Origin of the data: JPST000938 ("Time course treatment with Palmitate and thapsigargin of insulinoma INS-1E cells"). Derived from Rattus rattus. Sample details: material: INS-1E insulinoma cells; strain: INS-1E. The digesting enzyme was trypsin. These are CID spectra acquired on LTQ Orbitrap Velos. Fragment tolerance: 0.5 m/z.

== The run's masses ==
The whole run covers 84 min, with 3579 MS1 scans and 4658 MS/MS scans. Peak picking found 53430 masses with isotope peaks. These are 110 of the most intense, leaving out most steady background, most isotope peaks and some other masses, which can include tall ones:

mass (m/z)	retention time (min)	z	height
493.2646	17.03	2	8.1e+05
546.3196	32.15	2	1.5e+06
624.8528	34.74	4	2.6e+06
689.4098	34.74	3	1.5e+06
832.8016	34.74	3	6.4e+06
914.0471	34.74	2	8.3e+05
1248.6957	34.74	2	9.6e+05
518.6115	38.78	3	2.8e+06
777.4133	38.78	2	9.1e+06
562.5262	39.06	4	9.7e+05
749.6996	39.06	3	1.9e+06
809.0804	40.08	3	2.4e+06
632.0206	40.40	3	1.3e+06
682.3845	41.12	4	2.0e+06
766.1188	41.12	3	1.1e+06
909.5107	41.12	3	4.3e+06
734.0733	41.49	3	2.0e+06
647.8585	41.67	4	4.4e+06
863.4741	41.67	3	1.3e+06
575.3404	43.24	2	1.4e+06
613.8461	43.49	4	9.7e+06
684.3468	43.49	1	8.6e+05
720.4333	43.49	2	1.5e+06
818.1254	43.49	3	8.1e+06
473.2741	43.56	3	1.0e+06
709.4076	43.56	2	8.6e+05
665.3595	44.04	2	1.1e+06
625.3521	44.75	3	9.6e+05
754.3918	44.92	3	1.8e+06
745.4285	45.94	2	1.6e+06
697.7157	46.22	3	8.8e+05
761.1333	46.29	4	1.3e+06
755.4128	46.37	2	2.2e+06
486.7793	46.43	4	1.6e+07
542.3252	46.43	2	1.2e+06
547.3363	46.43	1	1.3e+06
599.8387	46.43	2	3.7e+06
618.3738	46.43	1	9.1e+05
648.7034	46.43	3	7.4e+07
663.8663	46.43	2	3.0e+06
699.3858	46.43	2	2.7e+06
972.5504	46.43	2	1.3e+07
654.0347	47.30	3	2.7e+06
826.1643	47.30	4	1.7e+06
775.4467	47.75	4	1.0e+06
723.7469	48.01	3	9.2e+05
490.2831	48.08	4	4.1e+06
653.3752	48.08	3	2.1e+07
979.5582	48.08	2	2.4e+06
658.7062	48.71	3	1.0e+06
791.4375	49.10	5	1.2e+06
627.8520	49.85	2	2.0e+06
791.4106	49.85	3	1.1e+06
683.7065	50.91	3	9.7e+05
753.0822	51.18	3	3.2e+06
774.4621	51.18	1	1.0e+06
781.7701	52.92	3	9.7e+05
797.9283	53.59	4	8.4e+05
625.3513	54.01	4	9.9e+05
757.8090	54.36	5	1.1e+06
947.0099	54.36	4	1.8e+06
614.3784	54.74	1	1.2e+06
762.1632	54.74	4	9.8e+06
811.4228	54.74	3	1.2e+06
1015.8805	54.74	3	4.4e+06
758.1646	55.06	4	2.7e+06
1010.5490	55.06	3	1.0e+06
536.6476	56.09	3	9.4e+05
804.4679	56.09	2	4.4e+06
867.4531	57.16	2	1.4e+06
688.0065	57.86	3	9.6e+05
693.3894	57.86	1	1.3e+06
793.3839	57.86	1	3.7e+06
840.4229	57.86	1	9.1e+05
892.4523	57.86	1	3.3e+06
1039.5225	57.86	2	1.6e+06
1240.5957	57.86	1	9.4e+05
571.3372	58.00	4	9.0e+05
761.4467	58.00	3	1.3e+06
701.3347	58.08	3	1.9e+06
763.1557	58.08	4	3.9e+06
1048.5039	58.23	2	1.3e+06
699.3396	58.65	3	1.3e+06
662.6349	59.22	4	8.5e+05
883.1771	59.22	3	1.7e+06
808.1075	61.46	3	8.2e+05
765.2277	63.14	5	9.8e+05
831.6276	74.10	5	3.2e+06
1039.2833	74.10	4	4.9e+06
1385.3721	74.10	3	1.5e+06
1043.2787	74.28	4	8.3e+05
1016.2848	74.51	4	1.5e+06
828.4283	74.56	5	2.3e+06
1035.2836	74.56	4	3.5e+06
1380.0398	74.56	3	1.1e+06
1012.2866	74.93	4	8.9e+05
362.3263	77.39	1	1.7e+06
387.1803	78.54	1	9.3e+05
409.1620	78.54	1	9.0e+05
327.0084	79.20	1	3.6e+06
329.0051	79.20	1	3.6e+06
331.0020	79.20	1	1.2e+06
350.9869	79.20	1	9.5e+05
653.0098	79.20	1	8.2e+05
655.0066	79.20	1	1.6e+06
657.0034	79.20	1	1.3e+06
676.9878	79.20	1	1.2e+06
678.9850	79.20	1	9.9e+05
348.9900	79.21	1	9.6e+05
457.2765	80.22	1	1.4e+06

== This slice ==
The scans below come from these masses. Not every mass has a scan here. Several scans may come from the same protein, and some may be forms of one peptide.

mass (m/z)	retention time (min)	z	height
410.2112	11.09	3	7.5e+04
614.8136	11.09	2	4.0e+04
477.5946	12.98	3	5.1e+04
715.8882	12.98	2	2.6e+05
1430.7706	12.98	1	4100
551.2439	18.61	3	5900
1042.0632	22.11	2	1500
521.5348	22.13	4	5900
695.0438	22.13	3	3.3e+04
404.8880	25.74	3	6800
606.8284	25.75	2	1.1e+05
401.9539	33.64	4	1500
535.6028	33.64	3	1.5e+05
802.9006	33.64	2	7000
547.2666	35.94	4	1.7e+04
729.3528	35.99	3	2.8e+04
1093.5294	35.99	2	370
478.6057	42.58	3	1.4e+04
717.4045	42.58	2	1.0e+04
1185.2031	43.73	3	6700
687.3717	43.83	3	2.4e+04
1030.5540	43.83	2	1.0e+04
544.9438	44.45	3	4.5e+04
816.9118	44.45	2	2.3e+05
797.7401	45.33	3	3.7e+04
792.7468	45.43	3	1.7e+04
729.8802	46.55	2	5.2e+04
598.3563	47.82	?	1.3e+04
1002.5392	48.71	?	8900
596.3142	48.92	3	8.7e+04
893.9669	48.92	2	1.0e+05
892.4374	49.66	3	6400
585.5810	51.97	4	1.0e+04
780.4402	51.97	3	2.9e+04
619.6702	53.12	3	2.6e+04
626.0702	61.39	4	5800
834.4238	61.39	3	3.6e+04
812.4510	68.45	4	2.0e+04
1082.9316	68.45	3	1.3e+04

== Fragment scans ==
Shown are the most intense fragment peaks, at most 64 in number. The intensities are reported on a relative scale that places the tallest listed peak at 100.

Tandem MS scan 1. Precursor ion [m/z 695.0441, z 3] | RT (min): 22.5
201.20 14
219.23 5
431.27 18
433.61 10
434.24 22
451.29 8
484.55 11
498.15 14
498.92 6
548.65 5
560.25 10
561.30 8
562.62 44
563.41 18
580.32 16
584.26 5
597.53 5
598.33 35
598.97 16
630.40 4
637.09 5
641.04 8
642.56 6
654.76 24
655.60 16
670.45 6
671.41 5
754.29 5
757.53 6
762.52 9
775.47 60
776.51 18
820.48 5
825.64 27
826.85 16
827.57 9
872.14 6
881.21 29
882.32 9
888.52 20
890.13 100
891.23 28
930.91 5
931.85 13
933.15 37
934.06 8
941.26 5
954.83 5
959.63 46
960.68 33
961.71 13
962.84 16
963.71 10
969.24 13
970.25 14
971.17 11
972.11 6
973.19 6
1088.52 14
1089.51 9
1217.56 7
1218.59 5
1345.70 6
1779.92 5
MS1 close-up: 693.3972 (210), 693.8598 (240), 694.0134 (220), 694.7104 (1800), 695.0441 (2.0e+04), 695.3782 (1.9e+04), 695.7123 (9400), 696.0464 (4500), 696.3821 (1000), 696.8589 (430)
Proposed peptides:
1. (itraq8)-EK(itraq8)EEALSQEQQR (firm, 99%)
Ions assigned: y3 431.27; b1 434.24; b3^2 498.15; y4 560.25; b4^2 562.62; b5^2 598.33; b6^2 654.76; y5-H2O 670.45; y6-H2O 757.53; b8^2 762.52; y6 775.47; y6 isotope 776.51; y11^2 825.64; y7 888.52; y8 959.63; y8 isotope 960.68; y9 1088.52; y9 isotope 1089.51; y10 1217.56; y10 isotope 1218.59

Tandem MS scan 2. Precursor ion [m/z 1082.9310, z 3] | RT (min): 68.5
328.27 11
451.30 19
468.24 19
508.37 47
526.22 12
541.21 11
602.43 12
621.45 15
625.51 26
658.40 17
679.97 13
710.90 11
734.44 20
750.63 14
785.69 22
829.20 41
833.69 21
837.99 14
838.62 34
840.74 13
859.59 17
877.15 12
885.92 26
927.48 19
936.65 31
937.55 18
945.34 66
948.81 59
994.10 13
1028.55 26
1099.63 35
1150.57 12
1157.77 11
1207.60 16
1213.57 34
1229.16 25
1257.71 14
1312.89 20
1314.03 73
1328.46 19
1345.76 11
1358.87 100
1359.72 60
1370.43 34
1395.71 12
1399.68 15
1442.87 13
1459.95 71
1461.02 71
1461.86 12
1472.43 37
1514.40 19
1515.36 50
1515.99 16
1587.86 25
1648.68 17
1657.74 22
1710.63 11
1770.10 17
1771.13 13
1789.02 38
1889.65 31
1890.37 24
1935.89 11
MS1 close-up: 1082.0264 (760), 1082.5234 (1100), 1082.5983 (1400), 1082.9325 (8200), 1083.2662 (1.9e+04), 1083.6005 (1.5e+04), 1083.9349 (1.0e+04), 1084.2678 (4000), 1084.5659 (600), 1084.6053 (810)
Proposed peptides:
1. (itraq8)-YVW(diox)AATAGGVFQSITPAEIDVIIGK(itraq8) (good, 85%)
Ions assigned: y1 451.30; b1 468.24; y2 508.37; y3 621.45; y10^2 679.97; y4 734.44; b12-H2O^2 785.69; b13-H2O^2 829.20; y5 833.69; b13^2 837.99; b5 927.48; b15^2 945.34; y6 948.81; b6 1028.55; b7 1099.63; b19^2 1150.57; b20^2 1207.60; b9 1213.57; b22^2 1314.03; y10 1358.87; y10 isotope 1359.72; b23^2 1370.43; y11-NH3 1442.87; y11 1459.95; y11 isotope 1461.02; b12 1587.86

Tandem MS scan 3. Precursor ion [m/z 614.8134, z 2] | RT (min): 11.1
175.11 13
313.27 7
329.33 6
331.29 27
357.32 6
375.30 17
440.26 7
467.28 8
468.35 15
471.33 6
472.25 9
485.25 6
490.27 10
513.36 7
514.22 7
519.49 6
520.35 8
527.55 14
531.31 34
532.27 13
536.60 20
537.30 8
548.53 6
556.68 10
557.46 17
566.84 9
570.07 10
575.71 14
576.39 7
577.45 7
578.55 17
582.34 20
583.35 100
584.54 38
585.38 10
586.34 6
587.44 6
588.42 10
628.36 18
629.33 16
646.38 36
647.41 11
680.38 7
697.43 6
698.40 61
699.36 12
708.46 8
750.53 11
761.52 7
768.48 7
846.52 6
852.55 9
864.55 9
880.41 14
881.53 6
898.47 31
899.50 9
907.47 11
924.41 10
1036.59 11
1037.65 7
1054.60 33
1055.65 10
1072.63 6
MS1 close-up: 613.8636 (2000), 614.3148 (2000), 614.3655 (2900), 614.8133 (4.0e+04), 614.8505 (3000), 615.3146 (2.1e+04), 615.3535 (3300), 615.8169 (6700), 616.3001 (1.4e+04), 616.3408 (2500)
Proposed peptides:
1. (itraq8)-YDDAERR (good, 95%)
Ions assigned: y1 175.11; y2-H2O 313.27; y2 331.29; a1 440.26; b1 468.35; y4-H2O 513.36; y4 531.31; y4 isotope 532.27; b2 583.35; b2 isotope 584.54; y5-H2O 628.36; y5 646.38; y5 isotope 647.41; b3-H2O 680.38; b3 698.40; b3 isotope 699.36; y6 761.52; b5-H2O 880.41; b5-H2O isotope 881.53; b5 898.47; b5 isotope 899.50; b6-H2O 1036.59; b6 1054.60; b6 isotope 1055.65

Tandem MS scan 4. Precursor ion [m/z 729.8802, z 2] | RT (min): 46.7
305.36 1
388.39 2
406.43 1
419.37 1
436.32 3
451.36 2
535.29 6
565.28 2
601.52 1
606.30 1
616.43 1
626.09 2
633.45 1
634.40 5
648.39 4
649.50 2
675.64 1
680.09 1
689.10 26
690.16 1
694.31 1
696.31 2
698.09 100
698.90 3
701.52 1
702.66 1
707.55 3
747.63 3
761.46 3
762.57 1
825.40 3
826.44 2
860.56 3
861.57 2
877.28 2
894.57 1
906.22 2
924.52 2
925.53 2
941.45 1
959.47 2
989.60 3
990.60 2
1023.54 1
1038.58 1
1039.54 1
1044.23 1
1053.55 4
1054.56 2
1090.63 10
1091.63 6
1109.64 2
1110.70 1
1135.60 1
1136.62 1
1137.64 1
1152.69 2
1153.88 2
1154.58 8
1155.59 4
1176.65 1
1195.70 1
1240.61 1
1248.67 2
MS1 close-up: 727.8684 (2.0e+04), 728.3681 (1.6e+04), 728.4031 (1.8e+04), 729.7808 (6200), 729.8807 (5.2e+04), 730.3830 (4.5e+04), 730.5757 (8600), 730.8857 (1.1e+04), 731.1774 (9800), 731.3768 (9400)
Proposed peptides:
1. (itraq8)-TEVLM(ox)ENFR (good, 90%)
Ions assigned: y3 436.32; b2 535.29; b3 634.40; b4 747.63; y6 825.40; y6 isotope 826.44; y7 924.52; y7 isotope 925.53; y8 1053.55; y8 isotope 1054.56

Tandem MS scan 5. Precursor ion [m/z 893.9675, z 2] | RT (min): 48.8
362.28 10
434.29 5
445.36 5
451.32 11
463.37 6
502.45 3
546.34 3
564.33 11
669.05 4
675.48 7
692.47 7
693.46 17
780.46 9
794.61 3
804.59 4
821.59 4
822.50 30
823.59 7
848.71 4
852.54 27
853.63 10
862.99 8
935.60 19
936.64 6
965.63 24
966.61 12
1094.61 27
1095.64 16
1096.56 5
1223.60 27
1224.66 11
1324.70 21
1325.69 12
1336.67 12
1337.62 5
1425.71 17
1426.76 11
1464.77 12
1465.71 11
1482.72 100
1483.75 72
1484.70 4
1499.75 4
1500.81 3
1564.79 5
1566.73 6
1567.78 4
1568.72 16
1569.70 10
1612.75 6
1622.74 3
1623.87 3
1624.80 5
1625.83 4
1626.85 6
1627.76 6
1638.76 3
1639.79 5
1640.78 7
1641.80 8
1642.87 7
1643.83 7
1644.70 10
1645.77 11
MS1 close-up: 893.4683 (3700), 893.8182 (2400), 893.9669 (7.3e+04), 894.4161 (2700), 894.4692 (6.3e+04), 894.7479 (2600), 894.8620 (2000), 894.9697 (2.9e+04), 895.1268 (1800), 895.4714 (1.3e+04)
Proposed peptides:
1. (itraq8)-GTTEEIC(cam)QIYLR (firm, 99%)
Ions assigned: b1 362.28; y3-NH3 434.29; b2-H2O 445.36; y3 451.32; b2 463.37; b3 or y4 564.33; y5 692.47; b4 693.46; a5 794.61; b5-H2O 804.59; b5 822.50; b5 isotope 823.59; y6 852.54; y6 isotope 853.63; b6 935.60; b6 isotope 936.64; y7 965.63; y7 isotope 966.61; y8 1094.61; b8 or y9 1223.60; y10 1324.70; y10 isotope 1325.69; b9 1336.67; b9 isotope 1337.62; y11 1425.71; y11 isotope 1426.76; b10-NH3 1482.72; b10-NH3 isotope 1483.75; b10 1499.75; b10 isotope 1500.81; b11 1612.75

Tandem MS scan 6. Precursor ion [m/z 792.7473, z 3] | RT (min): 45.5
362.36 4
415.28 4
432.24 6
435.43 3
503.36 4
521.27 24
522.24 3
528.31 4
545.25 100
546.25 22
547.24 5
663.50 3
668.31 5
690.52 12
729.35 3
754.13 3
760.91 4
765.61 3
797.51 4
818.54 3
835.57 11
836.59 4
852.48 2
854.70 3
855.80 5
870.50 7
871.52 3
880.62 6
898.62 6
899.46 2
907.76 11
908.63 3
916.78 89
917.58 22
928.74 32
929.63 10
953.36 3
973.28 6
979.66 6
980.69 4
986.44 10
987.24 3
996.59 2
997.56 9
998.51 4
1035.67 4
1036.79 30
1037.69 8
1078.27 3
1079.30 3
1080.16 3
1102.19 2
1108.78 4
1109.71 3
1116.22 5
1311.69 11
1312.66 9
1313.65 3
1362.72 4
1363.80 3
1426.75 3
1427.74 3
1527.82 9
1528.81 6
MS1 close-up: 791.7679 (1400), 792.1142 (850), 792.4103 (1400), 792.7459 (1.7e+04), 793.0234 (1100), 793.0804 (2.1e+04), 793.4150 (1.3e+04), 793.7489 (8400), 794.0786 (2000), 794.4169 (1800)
Proposed peptides:
1. (itraq8)-TDFETVPQQRPIDLPC(cam)R (firm, 99%)
Ions assigned: y3-NH3 415.28; y3 432.24; b2-H2O 503.36; b2 521.27; b2 isotope 522.24; y4-NH3 528.31; y4 545.25; y4 isotope 546.25; b3 668.31; y11^2 690.52; b10^2 754.13; b4 797.51; y7-H2O 852.48; y7 870.50; y7 isotope 871.52; b5 898.62; b5 isotope 899.46; b13-H2O^2 907.76; b13^2 916.78; y15^2 928.74; b14^2 973.28; y16^2 986.44; b6 997.56; b6 isotope 998.51; y11-NH3 1362.72; y11-NH3 isotope 1363.80

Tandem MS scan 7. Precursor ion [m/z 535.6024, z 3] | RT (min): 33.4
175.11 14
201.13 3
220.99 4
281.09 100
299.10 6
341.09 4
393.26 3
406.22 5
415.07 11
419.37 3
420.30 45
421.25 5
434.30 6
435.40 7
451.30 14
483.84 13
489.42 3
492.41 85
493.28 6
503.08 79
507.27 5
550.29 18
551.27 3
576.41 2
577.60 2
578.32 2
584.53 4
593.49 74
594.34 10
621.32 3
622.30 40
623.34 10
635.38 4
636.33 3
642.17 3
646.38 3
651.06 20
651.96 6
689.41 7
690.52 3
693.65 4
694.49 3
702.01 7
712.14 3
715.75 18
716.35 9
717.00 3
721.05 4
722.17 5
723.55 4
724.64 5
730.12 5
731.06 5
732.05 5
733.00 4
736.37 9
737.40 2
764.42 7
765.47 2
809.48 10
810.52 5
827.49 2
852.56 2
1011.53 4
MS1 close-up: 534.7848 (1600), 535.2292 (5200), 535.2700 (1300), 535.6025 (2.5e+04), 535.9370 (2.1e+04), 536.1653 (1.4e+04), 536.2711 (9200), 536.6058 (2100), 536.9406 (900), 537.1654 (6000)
Proposed peptides:
1. (itraq8)-DSDNYRVFER (firm, 99%)
Ions assigned: y1 175.11; b1 420.30; b1 isotope 421.25; y6^2 435.40; y3 451.30; y7^2 492.41; b2 507.27; y4 550.29; y4 isotope 551.27; y9^2 593.49; b3 622.30; b3 isotope 623.34; b8^2 651.06; y5-NH3 689.41; y5-NH3 isotope 690.52; b9^2 715.75; b4 736.37; b4 isotope 737.40

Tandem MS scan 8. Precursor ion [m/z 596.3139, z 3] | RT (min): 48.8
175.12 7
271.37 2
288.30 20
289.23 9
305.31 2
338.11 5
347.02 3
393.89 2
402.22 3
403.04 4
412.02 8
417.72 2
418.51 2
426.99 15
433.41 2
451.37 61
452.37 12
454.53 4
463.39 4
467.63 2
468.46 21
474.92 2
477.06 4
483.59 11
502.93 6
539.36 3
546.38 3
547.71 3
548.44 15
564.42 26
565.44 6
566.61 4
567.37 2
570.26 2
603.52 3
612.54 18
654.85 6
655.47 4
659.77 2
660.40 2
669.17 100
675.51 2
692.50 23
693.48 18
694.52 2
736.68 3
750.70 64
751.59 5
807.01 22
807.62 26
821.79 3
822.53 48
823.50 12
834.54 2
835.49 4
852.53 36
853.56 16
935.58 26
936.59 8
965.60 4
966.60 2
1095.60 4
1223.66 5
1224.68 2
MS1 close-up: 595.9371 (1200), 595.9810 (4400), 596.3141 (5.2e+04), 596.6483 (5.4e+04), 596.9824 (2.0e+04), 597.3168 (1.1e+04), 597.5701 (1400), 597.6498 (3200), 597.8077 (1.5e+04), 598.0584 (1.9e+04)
The same neutral mass as scan 5, at another charge and at about the same time. The peaks in common include that scan's b2, b5, b6, y3, y5, y6 and y7.
Proposed peptides:
1. (itraq8)-GTTEEIC(cam)QIYLR (firm, 99%)
Ions assigned: y1 175.12; y2 288.30; b5^2 412.02; y6^2 426.99; y3-H2O 433.41; y3 451.37; y3 isotope 452.37; b2 463.39; b6^2 468.46; y7^2 483.59; y4 or b3 564.42; y9^2 or b8^2 612.54; b9^2 669.17; y5 692.50; b10^2 750.70; b11^2 807.01; b5 822.53; b5 isotope 823.50; y6-NH3 835.49; y6 852.53; y6 isotope 853.56; b6 935.58; b6 isotope 936.59; y7 965.60; y7 isotope 966.60; b7 1095.60

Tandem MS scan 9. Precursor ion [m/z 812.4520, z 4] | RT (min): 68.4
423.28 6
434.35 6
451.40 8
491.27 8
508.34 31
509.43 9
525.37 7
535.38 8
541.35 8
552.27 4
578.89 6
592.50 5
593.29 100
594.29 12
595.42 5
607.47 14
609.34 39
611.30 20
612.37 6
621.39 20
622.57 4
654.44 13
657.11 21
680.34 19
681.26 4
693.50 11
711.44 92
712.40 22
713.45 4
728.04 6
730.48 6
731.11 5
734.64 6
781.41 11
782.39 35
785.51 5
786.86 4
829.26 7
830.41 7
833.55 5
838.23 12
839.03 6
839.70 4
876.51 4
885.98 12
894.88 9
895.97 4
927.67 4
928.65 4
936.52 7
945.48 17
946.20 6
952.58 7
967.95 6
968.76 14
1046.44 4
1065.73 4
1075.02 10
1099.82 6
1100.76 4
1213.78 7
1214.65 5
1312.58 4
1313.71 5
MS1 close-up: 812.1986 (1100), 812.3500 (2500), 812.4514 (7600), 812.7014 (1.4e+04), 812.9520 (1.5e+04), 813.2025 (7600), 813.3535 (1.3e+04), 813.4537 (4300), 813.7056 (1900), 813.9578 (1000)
The same neutral mass as scan 2, at another charge and at about the same time. Shared peaks include scan 2's b15^2, b22^2, y1, y2, y3, y4, y5 and y10^2.
Proposed peptides:
1. (itraq8)-YVW(diox)AATAGGVFQSITPAEIDVIIGK(itraq8) (good, 85%)
Ions assigned: y1 451.40; y2-NH3 491.27; y2 508.34; y2 isotope 509.43; b9^2 607.47; y3 621.39; y3 isotope 622.57; b10^2 657.11; y10^2 680.34; y4 734.64; y13^2 830.41; y5 833.55; b13^2 838.23; y14^2 or b14^2 894.88; b5 927.67; b15^2 945.48; y18^2 1075.02; b9 1213.78; b9 isotope 1214.65; b10 1312.58; b22^2 1313.71

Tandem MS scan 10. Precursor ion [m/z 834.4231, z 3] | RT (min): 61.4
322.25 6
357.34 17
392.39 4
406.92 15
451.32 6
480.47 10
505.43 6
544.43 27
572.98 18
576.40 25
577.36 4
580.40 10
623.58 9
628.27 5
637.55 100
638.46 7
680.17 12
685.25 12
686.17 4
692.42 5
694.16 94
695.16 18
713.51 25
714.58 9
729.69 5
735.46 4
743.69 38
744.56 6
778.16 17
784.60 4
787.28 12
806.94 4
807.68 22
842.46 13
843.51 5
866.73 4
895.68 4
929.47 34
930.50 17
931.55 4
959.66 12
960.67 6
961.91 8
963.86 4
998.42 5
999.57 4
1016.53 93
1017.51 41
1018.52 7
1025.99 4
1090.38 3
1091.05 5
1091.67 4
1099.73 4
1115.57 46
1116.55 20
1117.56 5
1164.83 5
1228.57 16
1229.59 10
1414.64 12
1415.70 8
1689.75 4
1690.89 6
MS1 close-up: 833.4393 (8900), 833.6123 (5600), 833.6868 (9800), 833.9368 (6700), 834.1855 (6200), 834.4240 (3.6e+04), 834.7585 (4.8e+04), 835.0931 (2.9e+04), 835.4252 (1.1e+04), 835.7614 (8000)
Proposed peptides:
1. (itraq8)-SLAHVFQGELVSSFDEEFR (firm, 99%)
Ions assigned: y2 322.25; b4^2 357.34; b1 392.39; b5^2 406.92; y3 451.32; b6^2 480.47; b2 505.43; b7^2 544.43; b8^2 572.98; b3 576.40; b3 isotope 577.36; y4 580.40; b9^2 637.55; b10-H2O^2 or b10-NH3^2 685.25; b10^2 694.16; b4 713.51; b4 isotope 714.58; b11^2 743.69; b12-H2O^2 778.16; a5 784.60; b12^2 787.28; y6 842.46; y6 isotope 843.51; y7 929.47; y7 isotope 930.50; b6 959.66; b6 isotope 960.67; y8-H2O 998.42; y8-H2O isotope 999.57; y8 1016.53; y8 isotope 1017.51; b16^2 1025.99; y9 1115.57; y9 isotope 1116.55; y10 1228.57; y10 isotope 1229.59; y12 1414.64; y12 isotope 1415.70; y14 1689.75

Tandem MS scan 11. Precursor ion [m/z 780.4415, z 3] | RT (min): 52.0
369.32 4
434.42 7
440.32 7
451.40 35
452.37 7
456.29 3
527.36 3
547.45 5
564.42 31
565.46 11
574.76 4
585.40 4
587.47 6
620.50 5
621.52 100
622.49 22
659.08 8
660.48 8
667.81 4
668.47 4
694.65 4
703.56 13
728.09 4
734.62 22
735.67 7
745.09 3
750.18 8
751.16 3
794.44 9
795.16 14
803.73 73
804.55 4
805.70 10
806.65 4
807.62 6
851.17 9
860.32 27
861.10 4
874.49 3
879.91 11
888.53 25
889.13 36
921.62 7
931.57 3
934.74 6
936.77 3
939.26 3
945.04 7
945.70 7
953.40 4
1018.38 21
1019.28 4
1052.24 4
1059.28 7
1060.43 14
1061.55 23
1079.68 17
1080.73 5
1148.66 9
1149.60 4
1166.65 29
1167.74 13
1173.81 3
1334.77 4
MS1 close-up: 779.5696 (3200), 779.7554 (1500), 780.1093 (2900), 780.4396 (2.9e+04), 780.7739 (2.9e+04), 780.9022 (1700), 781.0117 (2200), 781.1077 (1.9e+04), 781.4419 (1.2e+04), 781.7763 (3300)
Proposed peptides:
1. (itraq8)-ELLM(ox)NGTSPAAEAIGLK(itraq8) (firm, 99%)
Ions assigned: y1 451.40; y1 isotope 452.37; y2 564.42; y2 isotope 565.46; y9^2 587.47; y3 621.52; y3 isotope 622.49; b3 660.48; b11^2 703.56; y4 734.62; y4 isotope 735.67; b13-H2O^2 794.44; b13^2 803.73; y5 805.70; y5 isotope 806.65; b4 807.62; b14-H2O^2 851.17; b14^2 860.32; b5 921.62; y6 934.74; b7-H2O 1061.55; b7 1079.68; b7 isotope 1080.73; b8-H2O 1148.66; b8-H2O isotope 1149.60; b8 1166.65; b8 isotope 1167.74; y9 1173.81; b10 1334.77

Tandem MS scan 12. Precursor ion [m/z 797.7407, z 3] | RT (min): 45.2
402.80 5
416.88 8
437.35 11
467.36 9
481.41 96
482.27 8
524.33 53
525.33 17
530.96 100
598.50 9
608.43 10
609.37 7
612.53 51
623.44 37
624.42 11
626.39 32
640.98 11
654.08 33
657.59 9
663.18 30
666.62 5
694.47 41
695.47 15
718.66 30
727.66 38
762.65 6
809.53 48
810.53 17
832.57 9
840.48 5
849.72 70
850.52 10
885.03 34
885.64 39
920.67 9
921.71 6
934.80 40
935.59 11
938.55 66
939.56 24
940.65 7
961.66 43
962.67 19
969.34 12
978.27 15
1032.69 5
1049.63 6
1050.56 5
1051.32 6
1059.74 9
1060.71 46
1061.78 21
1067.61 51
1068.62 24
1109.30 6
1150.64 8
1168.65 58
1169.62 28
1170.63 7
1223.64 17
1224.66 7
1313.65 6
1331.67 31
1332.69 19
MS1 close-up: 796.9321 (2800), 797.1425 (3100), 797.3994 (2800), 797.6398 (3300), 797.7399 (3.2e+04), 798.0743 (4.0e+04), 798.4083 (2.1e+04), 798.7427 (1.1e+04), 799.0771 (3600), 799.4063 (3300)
Proposed peptides:
1. (itraq8)-RGGVSAEVYTEEDAVSYVR (firm, 99%)
Ions assigned: b6^2 416.88; y3 437.35; b7^2 481.41; y4 524.33; y4 isotope 525.33; b8^2 530.96; b9^2 612.53; y5 623.44; y5 isotope 624.42; b10-H2O^2 654.08; y11-H2O^2 or b4-NH3 657.59; b10^2 663.18; y11^2 666.62; y6 694.47; y6 isotope 695.47; b11-H2O^2 718.66; b11^2 727.66; y7 809.53; y7 isotope 810.53; b6 832.57; b13-H2O^2 840.48; b13^2 849.72; b14^2 885.03; b15^2 934.80; y8 938.55; y8 isotope 939.56; b7 961.66; b7 isotope 962.67; b16^2 978.27; a8 1032.69; y9-H2O 1049.63; b17^2 1059.74; b8 1060.71; b8 isotope 1061.78; y9 1067.61; y9 isotope 1068.62; b18^2 1109.30; y10-H2O 1150.64; y10 1168.65; y10 isotope 1169.62; b9 1223.64; b9 isotope 1224.66; y11-H2O 1313.65; y11 1331.67; y11 isotope 1332.69

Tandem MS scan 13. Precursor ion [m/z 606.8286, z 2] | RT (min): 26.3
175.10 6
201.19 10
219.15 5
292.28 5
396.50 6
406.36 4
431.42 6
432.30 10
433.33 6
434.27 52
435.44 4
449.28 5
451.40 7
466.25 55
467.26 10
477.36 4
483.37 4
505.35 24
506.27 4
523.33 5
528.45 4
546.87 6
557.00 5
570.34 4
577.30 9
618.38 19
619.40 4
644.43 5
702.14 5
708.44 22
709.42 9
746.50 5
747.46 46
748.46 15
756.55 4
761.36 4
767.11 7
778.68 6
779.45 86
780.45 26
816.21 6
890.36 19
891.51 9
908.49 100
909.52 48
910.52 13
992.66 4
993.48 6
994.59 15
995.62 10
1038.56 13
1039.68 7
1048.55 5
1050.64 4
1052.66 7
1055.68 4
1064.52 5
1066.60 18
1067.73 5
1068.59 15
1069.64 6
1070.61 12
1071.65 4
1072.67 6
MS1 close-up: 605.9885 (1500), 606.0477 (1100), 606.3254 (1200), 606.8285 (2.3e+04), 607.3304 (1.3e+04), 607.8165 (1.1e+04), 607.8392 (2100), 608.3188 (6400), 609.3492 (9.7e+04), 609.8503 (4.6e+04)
Proposed peptides:
1. (itraq8)-EALEYQR (firm, 98%)
Ions assigned: y1 175.10; a1 406.36; b1 434.27; b1 isotope 435.44; y3-NH3 449.28; y3 466.25; y3 isotope 467.26; a2 477.36; b2 505.35; b2 isotope 506.27; y4-H2O 577.30; b3 618.38; b3 isotope 619.40; y5 708.44; y5 isotope 709.42; b4 747.46; b4 isotope 748.46; y6-H2O 761.36; y6 779.45; y6 isotope 780.45; b5 910.52; b6 1038.56; b6 isotope 1039.68

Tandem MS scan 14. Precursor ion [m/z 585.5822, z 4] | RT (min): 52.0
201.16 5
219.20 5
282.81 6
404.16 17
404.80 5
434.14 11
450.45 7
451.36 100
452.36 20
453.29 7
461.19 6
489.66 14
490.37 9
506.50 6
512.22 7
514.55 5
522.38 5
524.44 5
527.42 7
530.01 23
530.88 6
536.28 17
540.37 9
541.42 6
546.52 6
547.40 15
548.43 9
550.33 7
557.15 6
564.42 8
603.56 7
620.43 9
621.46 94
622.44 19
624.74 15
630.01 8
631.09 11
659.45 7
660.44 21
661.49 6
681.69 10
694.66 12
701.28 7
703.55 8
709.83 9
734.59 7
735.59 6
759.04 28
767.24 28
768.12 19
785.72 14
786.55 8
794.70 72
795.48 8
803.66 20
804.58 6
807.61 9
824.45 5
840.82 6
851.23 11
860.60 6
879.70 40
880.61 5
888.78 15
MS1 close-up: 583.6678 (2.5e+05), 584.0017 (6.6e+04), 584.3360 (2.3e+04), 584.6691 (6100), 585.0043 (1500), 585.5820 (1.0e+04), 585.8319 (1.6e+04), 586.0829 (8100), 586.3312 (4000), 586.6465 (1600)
Same neutral mass as scan 11, at another charge and at about the same time. Recurring here: that scan's b3, b4, b11^2, b13^2, y1, y2, y3 and y4.
Proposed peptides:
1. (itraq8)-ELLM(ox)NGTSPAAEAIGLK(itraq8) (firm, 99%)
Ions assigned: y2^2 282.81; y1 451.36; y1 isotope 452.36; y8-H2O^2 530.01; y2-H2O 546.52; b2 547.40; y2 564.42; y3 621.46; y3 isotope 622.44; y10^2 631.09; b3 660.44; b3 isotope 661.49; y11^2 681.69; b11^2 703.55; y12^2 709.83; y4 734.59; b12-H2O^2 759.04; y13^2 767.24; b13-H2O^2 794.70; b13^2 803.66; b4 807.61; b15-H2O^2 879.70

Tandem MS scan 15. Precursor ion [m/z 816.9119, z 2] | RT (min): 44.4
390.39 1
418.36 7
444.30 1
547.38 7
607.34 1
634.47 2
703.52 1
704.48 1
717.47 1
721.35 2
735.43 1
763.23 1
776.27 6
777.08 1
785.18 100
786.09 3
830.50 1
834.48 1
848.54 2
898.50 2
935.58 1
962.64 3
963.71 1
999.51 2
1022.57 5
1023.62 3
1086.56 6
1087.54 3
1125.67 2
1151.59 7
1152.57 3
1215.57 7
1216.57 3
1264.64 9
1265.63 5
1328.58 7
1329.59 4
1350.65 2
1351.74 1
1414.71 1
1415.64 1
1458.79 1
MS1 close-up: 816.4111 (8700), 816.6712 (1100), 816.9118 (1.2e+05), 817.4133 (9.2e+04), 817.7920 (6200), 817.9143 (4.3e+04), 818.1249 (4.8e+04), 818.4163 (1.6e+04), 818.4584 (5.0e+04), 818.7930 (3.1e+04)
Proposed peptides:
1. (itraq8)-LESTLNYGM(ox)ER (firm, 99%)
Ions assigned: a1 390.39; b1 418.36; b2 547.38; b4-H2O 717.47; y6 785.18; y6 isotope 786.09; b5-H2O 830.50; b5 848.54; b6 962.64; b6 isotope 963.71; y9 1086.56; y9 isotope 1087.54; b7 1125.67; y10 1215.57; y10 isotope 1216.57; b10 1458.79

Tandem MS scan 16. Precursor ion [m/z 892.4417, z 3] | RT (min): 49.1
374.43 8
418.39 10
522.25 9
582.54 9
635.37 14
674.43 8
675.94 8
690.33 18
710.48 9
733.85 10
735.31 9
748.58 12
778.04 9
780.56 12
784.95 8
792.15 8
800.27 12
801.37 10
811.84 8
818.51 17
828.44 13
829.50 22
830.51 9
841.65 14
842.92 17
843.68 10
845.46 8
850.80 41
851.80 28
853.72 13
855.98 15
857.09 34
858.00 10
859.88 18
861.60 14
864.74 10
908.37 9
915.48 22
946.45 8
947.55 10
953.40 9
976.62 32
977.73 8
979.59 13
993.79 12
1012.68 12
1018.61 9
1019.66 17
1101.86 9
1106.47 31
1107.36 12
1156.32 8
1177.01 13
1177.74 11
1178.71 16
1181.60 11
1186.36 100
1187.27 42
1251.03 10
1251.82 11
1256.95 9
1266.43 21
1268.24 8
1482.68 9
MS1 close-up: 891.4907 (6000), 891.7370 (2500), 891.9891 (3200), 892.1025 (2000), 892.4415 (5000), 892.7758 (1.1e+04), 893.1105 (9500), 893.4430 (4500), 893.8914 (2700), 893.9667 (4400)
Proposed peptides:
1. (itraq8)-C(cam)GLLLDRTNFYAEQGGQASDR (firm, 99%)
Ions assigned: b2 522.25; b3 635.37; b9^2 674.43; y7 690.33; b4 748.58; y8 818.51; b11^2 829.50; y15-H2O^2 841.65; y15^2 850.80; b12-H2O^2 855.98; b5 861.60; y9 947.55; b6 976.62; b6 isotope 977.73; b14^2 993.79; y10 1018.61; y20^2 1106.47; y11 1181.60; b20^2 1251.03

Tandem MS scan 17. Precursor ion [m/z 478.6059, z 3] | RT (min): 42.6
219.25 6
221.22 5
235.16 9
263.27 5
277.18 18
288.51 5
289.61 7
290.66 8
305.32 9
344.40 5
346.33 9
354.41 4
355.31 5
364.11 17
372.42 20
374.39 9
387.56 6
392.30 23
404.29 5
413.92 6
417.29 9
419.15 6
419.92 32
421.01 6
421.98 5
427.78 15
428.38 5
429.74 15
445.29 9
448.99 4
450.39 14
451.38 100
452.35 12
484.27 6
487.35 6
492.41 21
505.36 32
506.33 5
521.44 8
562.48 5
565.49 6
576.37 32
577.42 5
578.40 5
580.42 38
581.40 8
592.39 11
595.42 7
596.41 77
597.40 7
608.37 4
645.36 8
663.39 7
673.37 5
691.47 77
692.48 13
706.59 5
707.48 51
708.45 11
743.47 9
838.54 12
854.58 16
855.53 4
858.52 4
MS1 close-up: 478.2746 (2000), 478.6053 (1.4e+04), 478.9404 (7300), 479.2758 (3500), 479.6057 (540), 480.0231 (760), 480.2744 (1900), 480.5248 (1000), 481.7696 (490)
Proposed peptides:
1. (itraq8)-LSADYEK(itraq8) (good, 90%)
2. (itraq8)-LSGEYEK(itraq8) (speculative, 5%)
More than one peptide fits the precursor and some of the fragments.
Ions assigned (top candidate): b4^2 346.33; y3^2 372.42; b5^2 427.78; y4^2 429.74; y1 451.38; y1 isotope 452.35; b2-H2O 487.35; b6^2 492.41; b2 505.36; b2 isotope 506.33; y2-H2O 562.48; b3 576.37; b3 isotope 577.42; y2 580.42; y2 isotope 581.40; b4 691.47; b4 isotope 692.48; y3 743.47; b5 854.58; b5 isotope 855.53; y4 858.52

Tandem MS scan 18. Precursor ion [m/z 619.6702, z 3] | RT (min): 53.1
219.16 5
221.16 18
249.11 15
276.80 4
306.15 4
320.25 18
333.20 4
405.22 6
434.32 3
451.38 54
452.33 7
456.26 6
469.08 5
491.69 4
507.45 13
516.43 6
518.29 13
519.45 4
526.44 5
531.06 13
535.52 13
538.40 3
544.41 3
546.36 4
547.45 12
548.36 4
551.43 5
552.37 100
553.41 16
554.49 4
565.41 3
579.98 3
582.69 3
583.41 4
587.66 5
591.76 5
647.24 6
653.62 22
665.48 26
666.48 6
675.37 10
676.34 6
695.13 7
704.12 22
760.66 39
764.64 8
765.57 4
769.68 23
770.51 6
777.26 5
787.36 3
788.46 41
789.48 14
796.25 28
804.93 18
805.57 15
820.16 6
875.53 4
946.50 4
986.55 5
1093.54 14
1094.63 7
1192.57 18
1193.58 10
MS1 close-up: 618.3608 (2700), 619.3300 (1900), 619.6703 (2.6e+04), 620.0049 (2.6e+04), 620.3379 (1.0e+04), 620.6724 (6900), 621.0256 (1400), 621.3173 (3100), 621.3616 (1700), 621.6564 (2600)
Proposed peptides:
1. TFAPEEISAM(ox)VLTK(itraq8) (firm, 99%)
Ions assigned: a2 221.16; b2 249.11; y2^2 276.80; b3 320.25; y1-NH3 434.32; y1 451.38; y1 isotope 452.33; a5 518.29; y7^2 535.52; b10-H2O^2 538.40; b5 546.36; b10^2 547.45; y2 552.37; y2 isotope 553.41; b12^2 653.62; y3 665.48; y3 isotope 666.48; b6 675.37; b13^2 704.12; y11-H2O^2 760.66; y4 764.64; y4 isotope 765.57; y11^2 769.68; b7 788.46; b7 isotope 789.48; y12^2 804.93; b8 875.53; b9 946.50; b10 1093.54; b10 isotope 1094.63; b11 1192.57; b11 isotope 1193.58

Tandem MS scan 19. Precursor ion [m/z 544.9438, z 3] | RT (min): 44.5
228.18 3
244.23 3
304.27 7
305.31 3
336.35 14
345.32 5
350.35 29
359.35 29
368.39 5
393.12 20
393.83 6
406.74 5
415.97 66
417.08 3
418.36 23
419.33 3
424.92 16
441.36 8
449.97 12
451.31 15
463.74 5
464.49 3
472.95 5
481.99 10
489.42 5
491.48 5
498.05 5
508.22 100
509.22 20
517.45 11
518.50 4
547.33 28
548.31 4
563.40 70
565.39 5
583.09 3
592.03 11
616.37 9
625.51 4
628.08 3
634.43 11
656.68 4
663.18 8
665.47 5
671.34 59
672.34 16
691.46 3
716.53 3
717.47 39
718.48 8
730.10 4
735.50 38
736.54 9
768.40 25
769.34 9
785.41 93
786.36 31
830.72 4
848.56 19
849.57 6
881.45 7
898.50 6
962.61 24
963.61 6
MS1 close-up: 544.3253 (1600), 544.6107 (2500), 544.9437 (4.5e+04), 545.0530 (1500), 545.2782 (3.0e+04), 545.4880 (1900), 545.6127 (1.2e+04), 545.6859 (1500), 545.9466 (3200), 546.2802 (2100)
Same neutral mass as scan 15, in a different charge state and at about the same time. Shared peaks include scan 15's b1, b2, b5, b6 and y6.
Proposed peptides:
1. (itraq8)-LESTLNYGM(ox)ER (firm, 99%)
Ions assigned: y2 304.27; y5^2 336.35; y6^2 393.12; b5-H2O^2 415.97; b1 418.36; b1 isotope 419.33; b5^2 424.92; y7^2 449.97; y3 451.31; b6^2 481.99; y4 508.22; y4 isotope 509.22; b2 547.33; b2 isotope 548.31; b7^2 563.40; b8^2 592.03; b3-H2O 616.37; b3 634.43; b9^2 665.47; y5 671.34; y5 isotope 672.34; b4-H2O 717.47; b4-H2O isotope 718.48; b10^2 730.10; b4 735.50; b4 isotope 736.54; y6-NH3 768.40; y6-NH3 isotope 769.34; y6 785.41; y6 isotope 786.36; b5 848.56; b5 isotope 849.57; y7-NH3 881.45; y7 898.50; b6 962.61; b6 isotope 963.61

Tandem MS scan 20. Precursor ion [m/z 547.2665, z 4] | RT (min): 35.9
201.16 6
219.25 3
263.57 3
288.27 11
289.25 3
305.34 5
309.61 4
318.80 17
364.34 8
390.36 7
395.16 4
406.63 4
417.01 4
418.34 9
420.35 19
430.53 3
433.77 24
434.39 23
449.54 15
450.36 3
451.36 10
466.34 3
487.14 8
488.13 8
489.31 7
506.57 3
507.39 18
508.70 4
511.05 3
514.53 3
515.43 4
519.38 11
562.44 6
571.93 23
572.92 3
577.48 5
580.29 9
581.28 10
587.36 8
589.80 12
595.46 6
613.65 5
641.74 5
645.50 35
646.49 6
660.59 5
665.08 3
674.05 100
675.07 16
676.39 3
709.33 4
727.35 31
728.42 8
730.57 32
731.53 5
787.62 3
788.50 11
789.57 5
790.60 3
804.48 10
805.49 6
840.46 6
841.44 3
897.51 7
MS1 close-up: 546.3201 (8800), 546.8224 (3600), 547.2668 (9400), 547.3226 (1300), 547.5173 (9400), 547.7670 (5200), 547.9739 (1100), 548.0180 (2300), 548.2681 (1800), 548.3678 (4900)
Proposed peptides:
1. (itraq8)-DC(cam)M(ox)LGM(ox)EFSGRDK(itraq8) (firm, 99%)
Ions assigned: b1 420.35; y5^2 433.77; b5^2 or y9^3 449.54; y1 451.36; y6^2 507.39; y7^2 571.93; b2 580.29; b7^2 587.36; y12^3 589.80; y8^2 645.50; y9^2 674.05; b3-H2O 709.33; b3 727.35; b3 isotope 728.42; y10^2 730.57; b4 840.46; b4 isotope 841.44; b5 897.51

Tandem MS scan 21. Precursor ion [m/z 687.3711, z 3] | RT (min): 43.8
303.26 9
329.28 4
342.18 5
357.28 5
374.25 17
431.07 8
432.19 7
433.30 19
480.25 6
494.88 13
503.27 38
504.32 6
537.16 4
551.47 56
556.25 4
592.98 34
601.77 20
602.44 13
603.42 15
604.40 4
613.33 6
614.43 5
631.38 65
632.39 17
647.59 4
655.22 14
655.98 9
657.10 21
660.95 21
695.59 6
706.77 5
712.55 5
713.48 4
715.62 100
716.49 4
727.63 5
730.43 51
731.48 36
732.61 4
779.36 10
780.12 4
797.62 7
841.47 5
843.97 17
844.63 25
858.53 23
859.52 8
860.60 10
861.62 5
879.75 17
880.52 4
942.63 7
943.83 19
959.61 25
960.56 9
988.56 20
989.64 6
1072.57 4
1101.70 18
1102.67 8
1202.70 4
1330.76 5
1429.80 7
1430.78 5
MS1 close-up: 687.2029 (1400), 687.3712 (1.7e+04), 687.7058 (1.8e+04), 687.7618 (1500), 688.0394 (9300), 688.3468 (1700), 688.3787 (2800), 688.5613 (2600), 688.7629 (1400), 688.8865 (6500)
Proposed peptides:
1. (itraq8)-QGLQEQLTQVQEAQR (firm, 99%)
Ions assigned: y2 303.26; y3-NH3 357.28; y3 374.25; b1 433.30; y8^2 480.25; b6^2 494.88; y4 503.27; y4 isotope 504.32; b7^2 551.47; b8-H2O^2 592.98; b8^2 601.77; b3 603.42; b3 isotope 604.40; y5-H2O 613.33; y5 631.38; y5 isotope 632.39; b9-H2O^2 or y11-NH3^2 657.10; b10^2 715.62; y6 730.43; b11^2 779.36; y7-NH3 841.47; b12^2 843.97; y7 858.53; y7 isotope 859.52; b5 860.60; b5 isotope 861.62; b13^2 879.75; b14^2 943.83; y8 959.61; y8 isotope 960.56; b6 988.56; b6 isotope 989.64; y9 1072.57; b7 1101.70; b7 isotope 1102.67; b8 1202.70; b9 1330.76; b10 1429.80; b10 isotope 1430.78

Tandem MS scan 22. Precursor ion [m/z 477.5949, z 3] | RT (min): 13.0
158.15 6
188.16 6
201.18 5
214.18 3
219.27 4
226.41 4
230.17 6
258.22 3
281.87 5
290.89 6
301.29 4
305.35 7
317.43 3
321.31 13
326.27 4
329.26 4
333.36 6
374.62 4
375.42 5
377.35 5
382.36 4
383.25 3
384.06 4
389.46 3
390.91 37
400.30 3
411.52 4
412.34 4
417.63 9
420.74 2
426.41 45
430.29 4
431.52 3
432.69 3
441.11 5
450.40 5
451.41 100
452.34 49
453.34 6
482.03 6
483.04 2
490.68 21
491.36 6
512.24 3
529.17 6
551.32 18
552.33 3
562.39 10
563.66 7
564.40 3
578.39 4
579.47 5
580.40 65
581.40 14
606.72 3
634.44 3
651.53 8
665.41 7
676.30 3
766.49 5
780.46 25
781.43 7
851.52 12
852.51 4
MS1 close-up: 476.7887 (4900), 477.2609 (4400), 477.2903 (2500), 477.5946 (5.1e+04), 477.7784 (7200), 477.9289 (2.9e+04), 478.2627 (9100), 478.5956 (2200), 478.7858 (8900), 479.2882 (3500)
Proposed peptides:
1. (itraq8)-M(ox)VNDAEK(itraq8) (firm, 99%)
Ions assigned: b4^2 390.91; b5^2 426.41; y1 451.41; y6^2 or b6^2 490.68; b2 551.32; b2 isotope 552.33; y2-H2O 562.39; y2 580.40; y2 isotope 581.40; y3-NH3 634.44; y3 651.53; b3 665.41; y4 766.49; b4 780.46; b4 isotope 781.43; b5 851.52; b5 isotope 852.51

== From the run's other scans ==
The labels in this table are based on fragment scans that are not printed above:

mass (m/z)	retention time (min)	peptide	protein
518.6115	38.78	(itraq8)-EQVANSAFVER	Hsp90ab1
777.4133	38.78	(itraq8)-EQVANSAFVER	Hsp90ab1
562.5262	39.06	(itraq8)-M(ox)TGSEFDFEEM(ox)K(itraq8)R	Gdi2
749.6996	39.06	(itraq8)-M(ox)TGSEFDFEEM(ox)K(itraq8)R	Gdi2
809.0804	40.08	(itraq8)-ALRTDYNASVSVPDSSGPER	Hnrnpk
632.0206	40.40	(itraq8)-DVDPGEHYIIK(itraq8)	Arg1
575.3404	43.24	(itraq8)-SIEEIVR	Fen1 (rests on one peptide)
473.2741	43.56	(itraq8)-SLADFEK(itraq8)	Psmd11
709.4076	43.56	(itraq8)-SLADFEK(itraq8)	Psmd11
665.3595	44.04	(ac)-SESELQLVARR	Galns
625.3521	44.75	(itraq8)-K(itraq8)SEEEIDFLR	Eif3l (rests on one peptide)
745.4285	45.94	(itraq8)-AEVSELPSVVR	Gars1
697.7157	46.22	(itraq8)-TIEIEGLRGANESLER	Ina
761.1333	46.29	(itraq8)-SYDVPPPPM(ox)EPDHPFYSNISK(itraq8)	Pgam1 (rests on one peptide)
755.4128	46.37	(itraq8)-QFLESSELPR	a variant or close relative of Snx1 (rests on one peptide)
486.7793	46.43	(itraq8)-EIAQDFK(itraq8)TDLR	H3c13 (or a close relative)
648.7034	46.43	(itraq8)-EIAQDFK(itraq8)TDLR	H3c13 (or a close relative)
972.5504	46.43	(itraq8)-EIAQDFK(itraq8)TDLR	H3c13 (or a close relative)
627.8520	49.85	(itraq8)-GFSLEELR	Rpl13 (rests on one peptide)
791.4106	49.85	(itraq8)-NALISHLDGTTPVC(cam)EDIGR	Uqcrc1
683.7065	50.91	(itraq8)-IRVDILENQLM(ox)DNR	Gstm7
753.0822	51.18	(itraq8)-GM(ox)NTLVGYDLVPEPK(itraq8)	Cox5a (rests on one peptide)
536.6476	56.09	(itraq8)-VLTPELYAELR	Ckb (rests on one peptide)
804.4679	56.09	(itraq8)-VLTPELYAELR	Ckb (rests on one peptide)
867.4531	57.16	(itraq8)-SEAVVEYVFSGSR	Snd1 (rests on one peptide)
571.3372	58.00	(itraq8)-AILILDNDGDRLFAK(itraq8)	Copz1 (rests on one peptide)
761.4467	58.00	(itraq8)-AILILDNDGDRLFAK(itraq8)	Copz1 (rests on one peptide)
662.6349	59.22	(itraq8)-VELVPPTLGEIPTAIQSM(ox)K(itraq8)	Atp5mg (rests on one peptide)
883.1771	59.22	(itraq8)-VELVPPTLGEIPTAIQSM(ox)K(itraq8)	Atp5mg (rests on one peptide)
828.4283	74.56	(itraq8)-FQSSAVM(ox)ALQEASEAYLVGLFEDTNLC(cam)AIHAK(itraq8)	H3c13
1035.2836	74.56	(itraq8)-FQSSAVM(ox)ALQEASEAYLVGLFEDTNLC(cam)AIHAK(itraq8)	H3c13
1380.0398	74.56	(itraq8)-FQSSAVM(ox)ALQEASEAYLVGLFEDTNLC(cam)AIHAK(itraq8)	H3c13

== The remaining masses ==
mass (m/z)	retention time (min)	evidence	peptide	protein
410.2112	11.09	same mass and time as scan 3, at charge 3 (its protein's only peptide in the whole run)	(itraq8)-YDDAERR	Eef1d (rests on one peptide)
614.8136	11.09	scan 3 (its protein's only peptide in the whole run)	(itraq8)-YDDAERR	Eef1d (rests on one peptide)
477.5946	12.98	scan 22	(itraq8)-M(ox)VNDAEK(itraq8)	Hspa5
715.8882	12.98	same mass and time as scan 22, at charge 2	(itraq8)-M(ox)VNDAEK(itraq8)	Hspa5
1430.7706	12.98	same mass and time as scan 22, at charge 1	(itraq8)-M(ox)VNDAEK(itraq8)	Hspa5
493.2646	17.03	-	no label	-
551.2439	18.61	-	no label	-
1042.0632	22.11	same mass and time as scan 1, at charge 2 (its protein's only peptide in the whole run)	(itraq8)-EK(itraq8)EEALSQEQQR	Hip1r (rests on one peptide)
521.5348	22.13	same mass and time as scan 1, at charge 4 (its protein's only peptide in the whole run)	(itraq8)-EK(itraq8)EEALSQEQQR	Hip1r (rests on one peptide)
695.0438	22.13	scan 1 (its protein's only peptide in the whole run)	(itraq8)-EK(itraq8)EEALSQEQQR	Hip1r (rests on one peptide)
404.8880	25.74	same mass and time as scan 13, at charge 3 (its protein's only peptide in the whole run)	(itraq8)-EALEYQR	Smarcc2 (rests on one peptide)
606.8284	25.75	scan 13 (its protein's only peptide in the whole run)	(itraq8)-EALEYQR	Smarcc2 (rests on one peptide)
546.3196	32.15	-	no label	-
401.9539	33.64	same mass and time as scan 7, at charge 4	(itraq8)-DSDNYRVFER	Erp44
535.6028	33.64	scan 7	(itraq8)-DSDNYRVFER	Erp44
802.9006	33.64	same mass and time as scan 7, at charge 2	(itraq8)-DSDNYRVFER	Erp44
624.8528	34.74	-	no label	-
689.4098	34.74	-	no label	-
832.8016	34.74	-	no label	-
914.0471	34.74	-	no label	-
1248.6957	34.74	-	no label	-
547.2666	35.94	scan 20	(itraq8)-DC(cam)M(ox)LGM(ox)EFSGRDK(itraq8)	Fasn
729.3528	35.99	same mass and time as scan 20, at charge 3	(itraq8)-DC(cam)M(ox)LGM(ox)EFSGRDK(itraq8)	Fasn
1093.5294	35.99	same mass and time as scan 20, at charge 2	(itraq8)-DC(cam)M(ox)LGM(ox)EFSGRDK(itraq8)	Fasn
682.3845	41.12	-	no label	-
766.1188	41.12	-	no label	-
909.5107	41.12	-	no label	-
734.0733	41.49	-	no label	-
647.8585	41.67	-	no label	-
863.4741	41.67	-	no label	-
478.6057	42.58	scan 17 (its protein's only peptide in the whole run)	(itraq8)-LSADYEK(itraq8)	Akap12 (rests on one peptide)
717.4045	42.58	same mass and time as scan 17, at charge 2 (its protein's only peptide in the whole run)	(itraq8)-LSADYEK(itraq8)	Akap12 (rests on one peptide)
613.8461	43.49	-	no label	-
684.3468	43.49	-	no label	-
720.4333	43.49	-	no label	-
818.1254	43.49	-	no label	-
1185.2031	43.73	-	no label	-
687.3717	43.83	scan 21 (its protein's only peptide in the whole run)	(itraq8)-QGLQEQLTQVQEAQR	Cdc42bpg (rests on one peptide)
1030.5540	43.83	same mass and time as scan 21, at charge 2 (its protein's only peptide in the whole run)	(itraq8)-QGLQEQLTQVQEAQR	Cdc42bpg (rests on one peptide)
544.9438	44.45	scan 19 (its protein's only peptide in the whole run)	(itraq8)-LESTLNYGM(ox)ER	Copb2 (rests on one peptide)
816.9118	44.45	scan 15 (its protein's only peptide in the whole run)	(itraq8)-LESTLNYGM(ox)ER	Copb2 (rests on one peptide)
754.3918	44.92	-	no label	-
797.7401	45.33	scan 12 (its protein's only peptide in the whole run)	(itraq8)-RGGVSAEVYTEEDAVSYVR	Prkar1b (rests on one peptide)
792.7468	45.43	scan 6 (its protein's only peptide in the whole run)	(itraq8)-TDFETVPQQRPIDLPC(cam)R	Fam221a (rests on one peptide)
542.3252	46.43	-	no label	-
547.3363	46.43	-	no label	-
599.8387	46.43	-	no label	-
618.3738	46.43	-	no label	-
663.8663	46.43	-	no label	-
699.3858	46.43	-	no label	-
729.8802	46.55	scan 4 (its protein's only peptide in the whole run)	(itraq8)-TEVLM(ox)ENFR	Ruvbl1 (rests on one peptide)
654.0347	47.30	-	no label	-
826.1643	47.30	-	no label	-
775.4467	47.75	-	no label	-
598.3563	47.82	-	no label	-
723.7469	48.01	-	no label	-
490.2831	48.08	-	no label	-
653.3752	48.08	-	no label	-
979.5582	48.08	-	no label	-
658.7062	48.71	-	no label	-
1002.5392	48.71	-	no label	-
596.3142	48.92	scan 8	(itraq8)-GTTEEIC(cam)QIYLR	Eif3c
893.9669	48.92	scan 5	(itraq8)-GTTEEIC(cam)QIYLR	Eif3c
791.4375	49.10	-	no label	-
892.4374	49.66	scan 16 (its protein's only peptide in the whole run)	(itraq8)-C(cam)GLLLDRTNFYAEQGGQASDR	Aars2 (rests on one peptide)
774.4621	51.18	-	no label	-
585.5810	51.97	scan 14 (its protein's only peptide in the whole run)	(itraq8)-ELLM(ox)NGTSPAAEAIGLK(itraq8)	Stau2 (rests on one peptide)
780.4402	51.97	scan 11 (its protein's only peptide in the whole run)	(itraq8)-ELLM(ox)NGTSPAAEAIGLK(itraq8)	Stau2 (rests on one peptide)
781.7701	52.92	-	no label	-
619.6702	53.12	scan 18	TFAPEEISAM(ox)VLTK(itraq8)	Hspa5
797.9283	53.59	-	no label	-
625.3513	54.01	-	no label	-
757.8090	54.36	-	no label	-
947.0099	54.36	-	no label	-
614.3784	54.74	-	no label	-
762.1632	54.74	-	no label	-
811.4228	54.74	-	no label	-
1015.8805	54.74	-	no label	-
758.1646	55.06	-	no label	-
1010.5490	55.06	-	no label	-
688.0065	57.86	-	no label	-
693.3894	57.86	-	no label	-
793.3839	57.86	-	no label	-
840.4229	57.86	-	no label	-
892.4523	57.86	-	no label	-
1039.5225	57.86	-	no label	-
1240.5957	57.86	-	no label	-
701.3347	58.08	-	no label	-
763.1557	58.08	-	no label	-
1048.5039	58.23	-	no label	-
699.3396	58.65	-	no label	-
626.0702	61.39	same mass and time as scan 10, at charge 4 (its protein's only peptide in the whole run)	(itraq8)-SLAHVFQGELVSSFDEEFR	Fam83h (rests on one peptide)
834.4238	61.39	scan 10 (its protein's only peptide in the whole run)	(itraq8)-SLAHVFQGELVSSFDEEFR	Fam83h (rests on one peptide)
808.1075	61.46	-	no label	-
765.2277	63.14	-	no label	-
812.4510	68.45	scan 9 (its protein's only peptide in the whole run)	(itraq8)-YVW(diox)AATAGGVFQSITPAEIDVIIGK(itraq8)	Pfn2 (rests on one peptide)
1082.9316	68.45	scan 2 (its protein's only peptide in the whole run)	(itraq8)-YVW(diox)AATAGGVFQSITPAEIDVIIGK(itraq8)	Pfn2 (rests on one peptide)
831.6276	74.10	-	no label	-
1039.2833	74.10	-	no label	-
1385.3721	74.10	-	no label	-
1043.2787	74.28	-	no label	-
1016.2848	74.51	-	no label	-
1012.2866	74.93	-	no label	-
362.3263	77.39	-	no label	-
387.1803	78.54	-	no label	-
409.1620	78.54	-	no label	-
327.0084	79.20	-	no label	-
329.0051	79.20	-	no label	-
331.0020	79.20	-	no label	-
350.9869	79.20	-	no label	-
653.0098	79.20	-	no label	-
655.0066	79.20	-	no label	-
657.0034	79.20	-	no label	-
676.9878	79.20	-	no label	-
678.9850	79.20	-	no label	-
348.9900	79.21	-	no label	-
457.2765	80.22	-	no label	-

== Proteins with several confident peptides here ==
- Scans 18 and 22: 2 peptides of Endoplasmic reticulum chaperone BiP (Hspa5, P06761, Rattus norvegicus). These scans cover residues 139-152 and 541-547 of its 654 residues.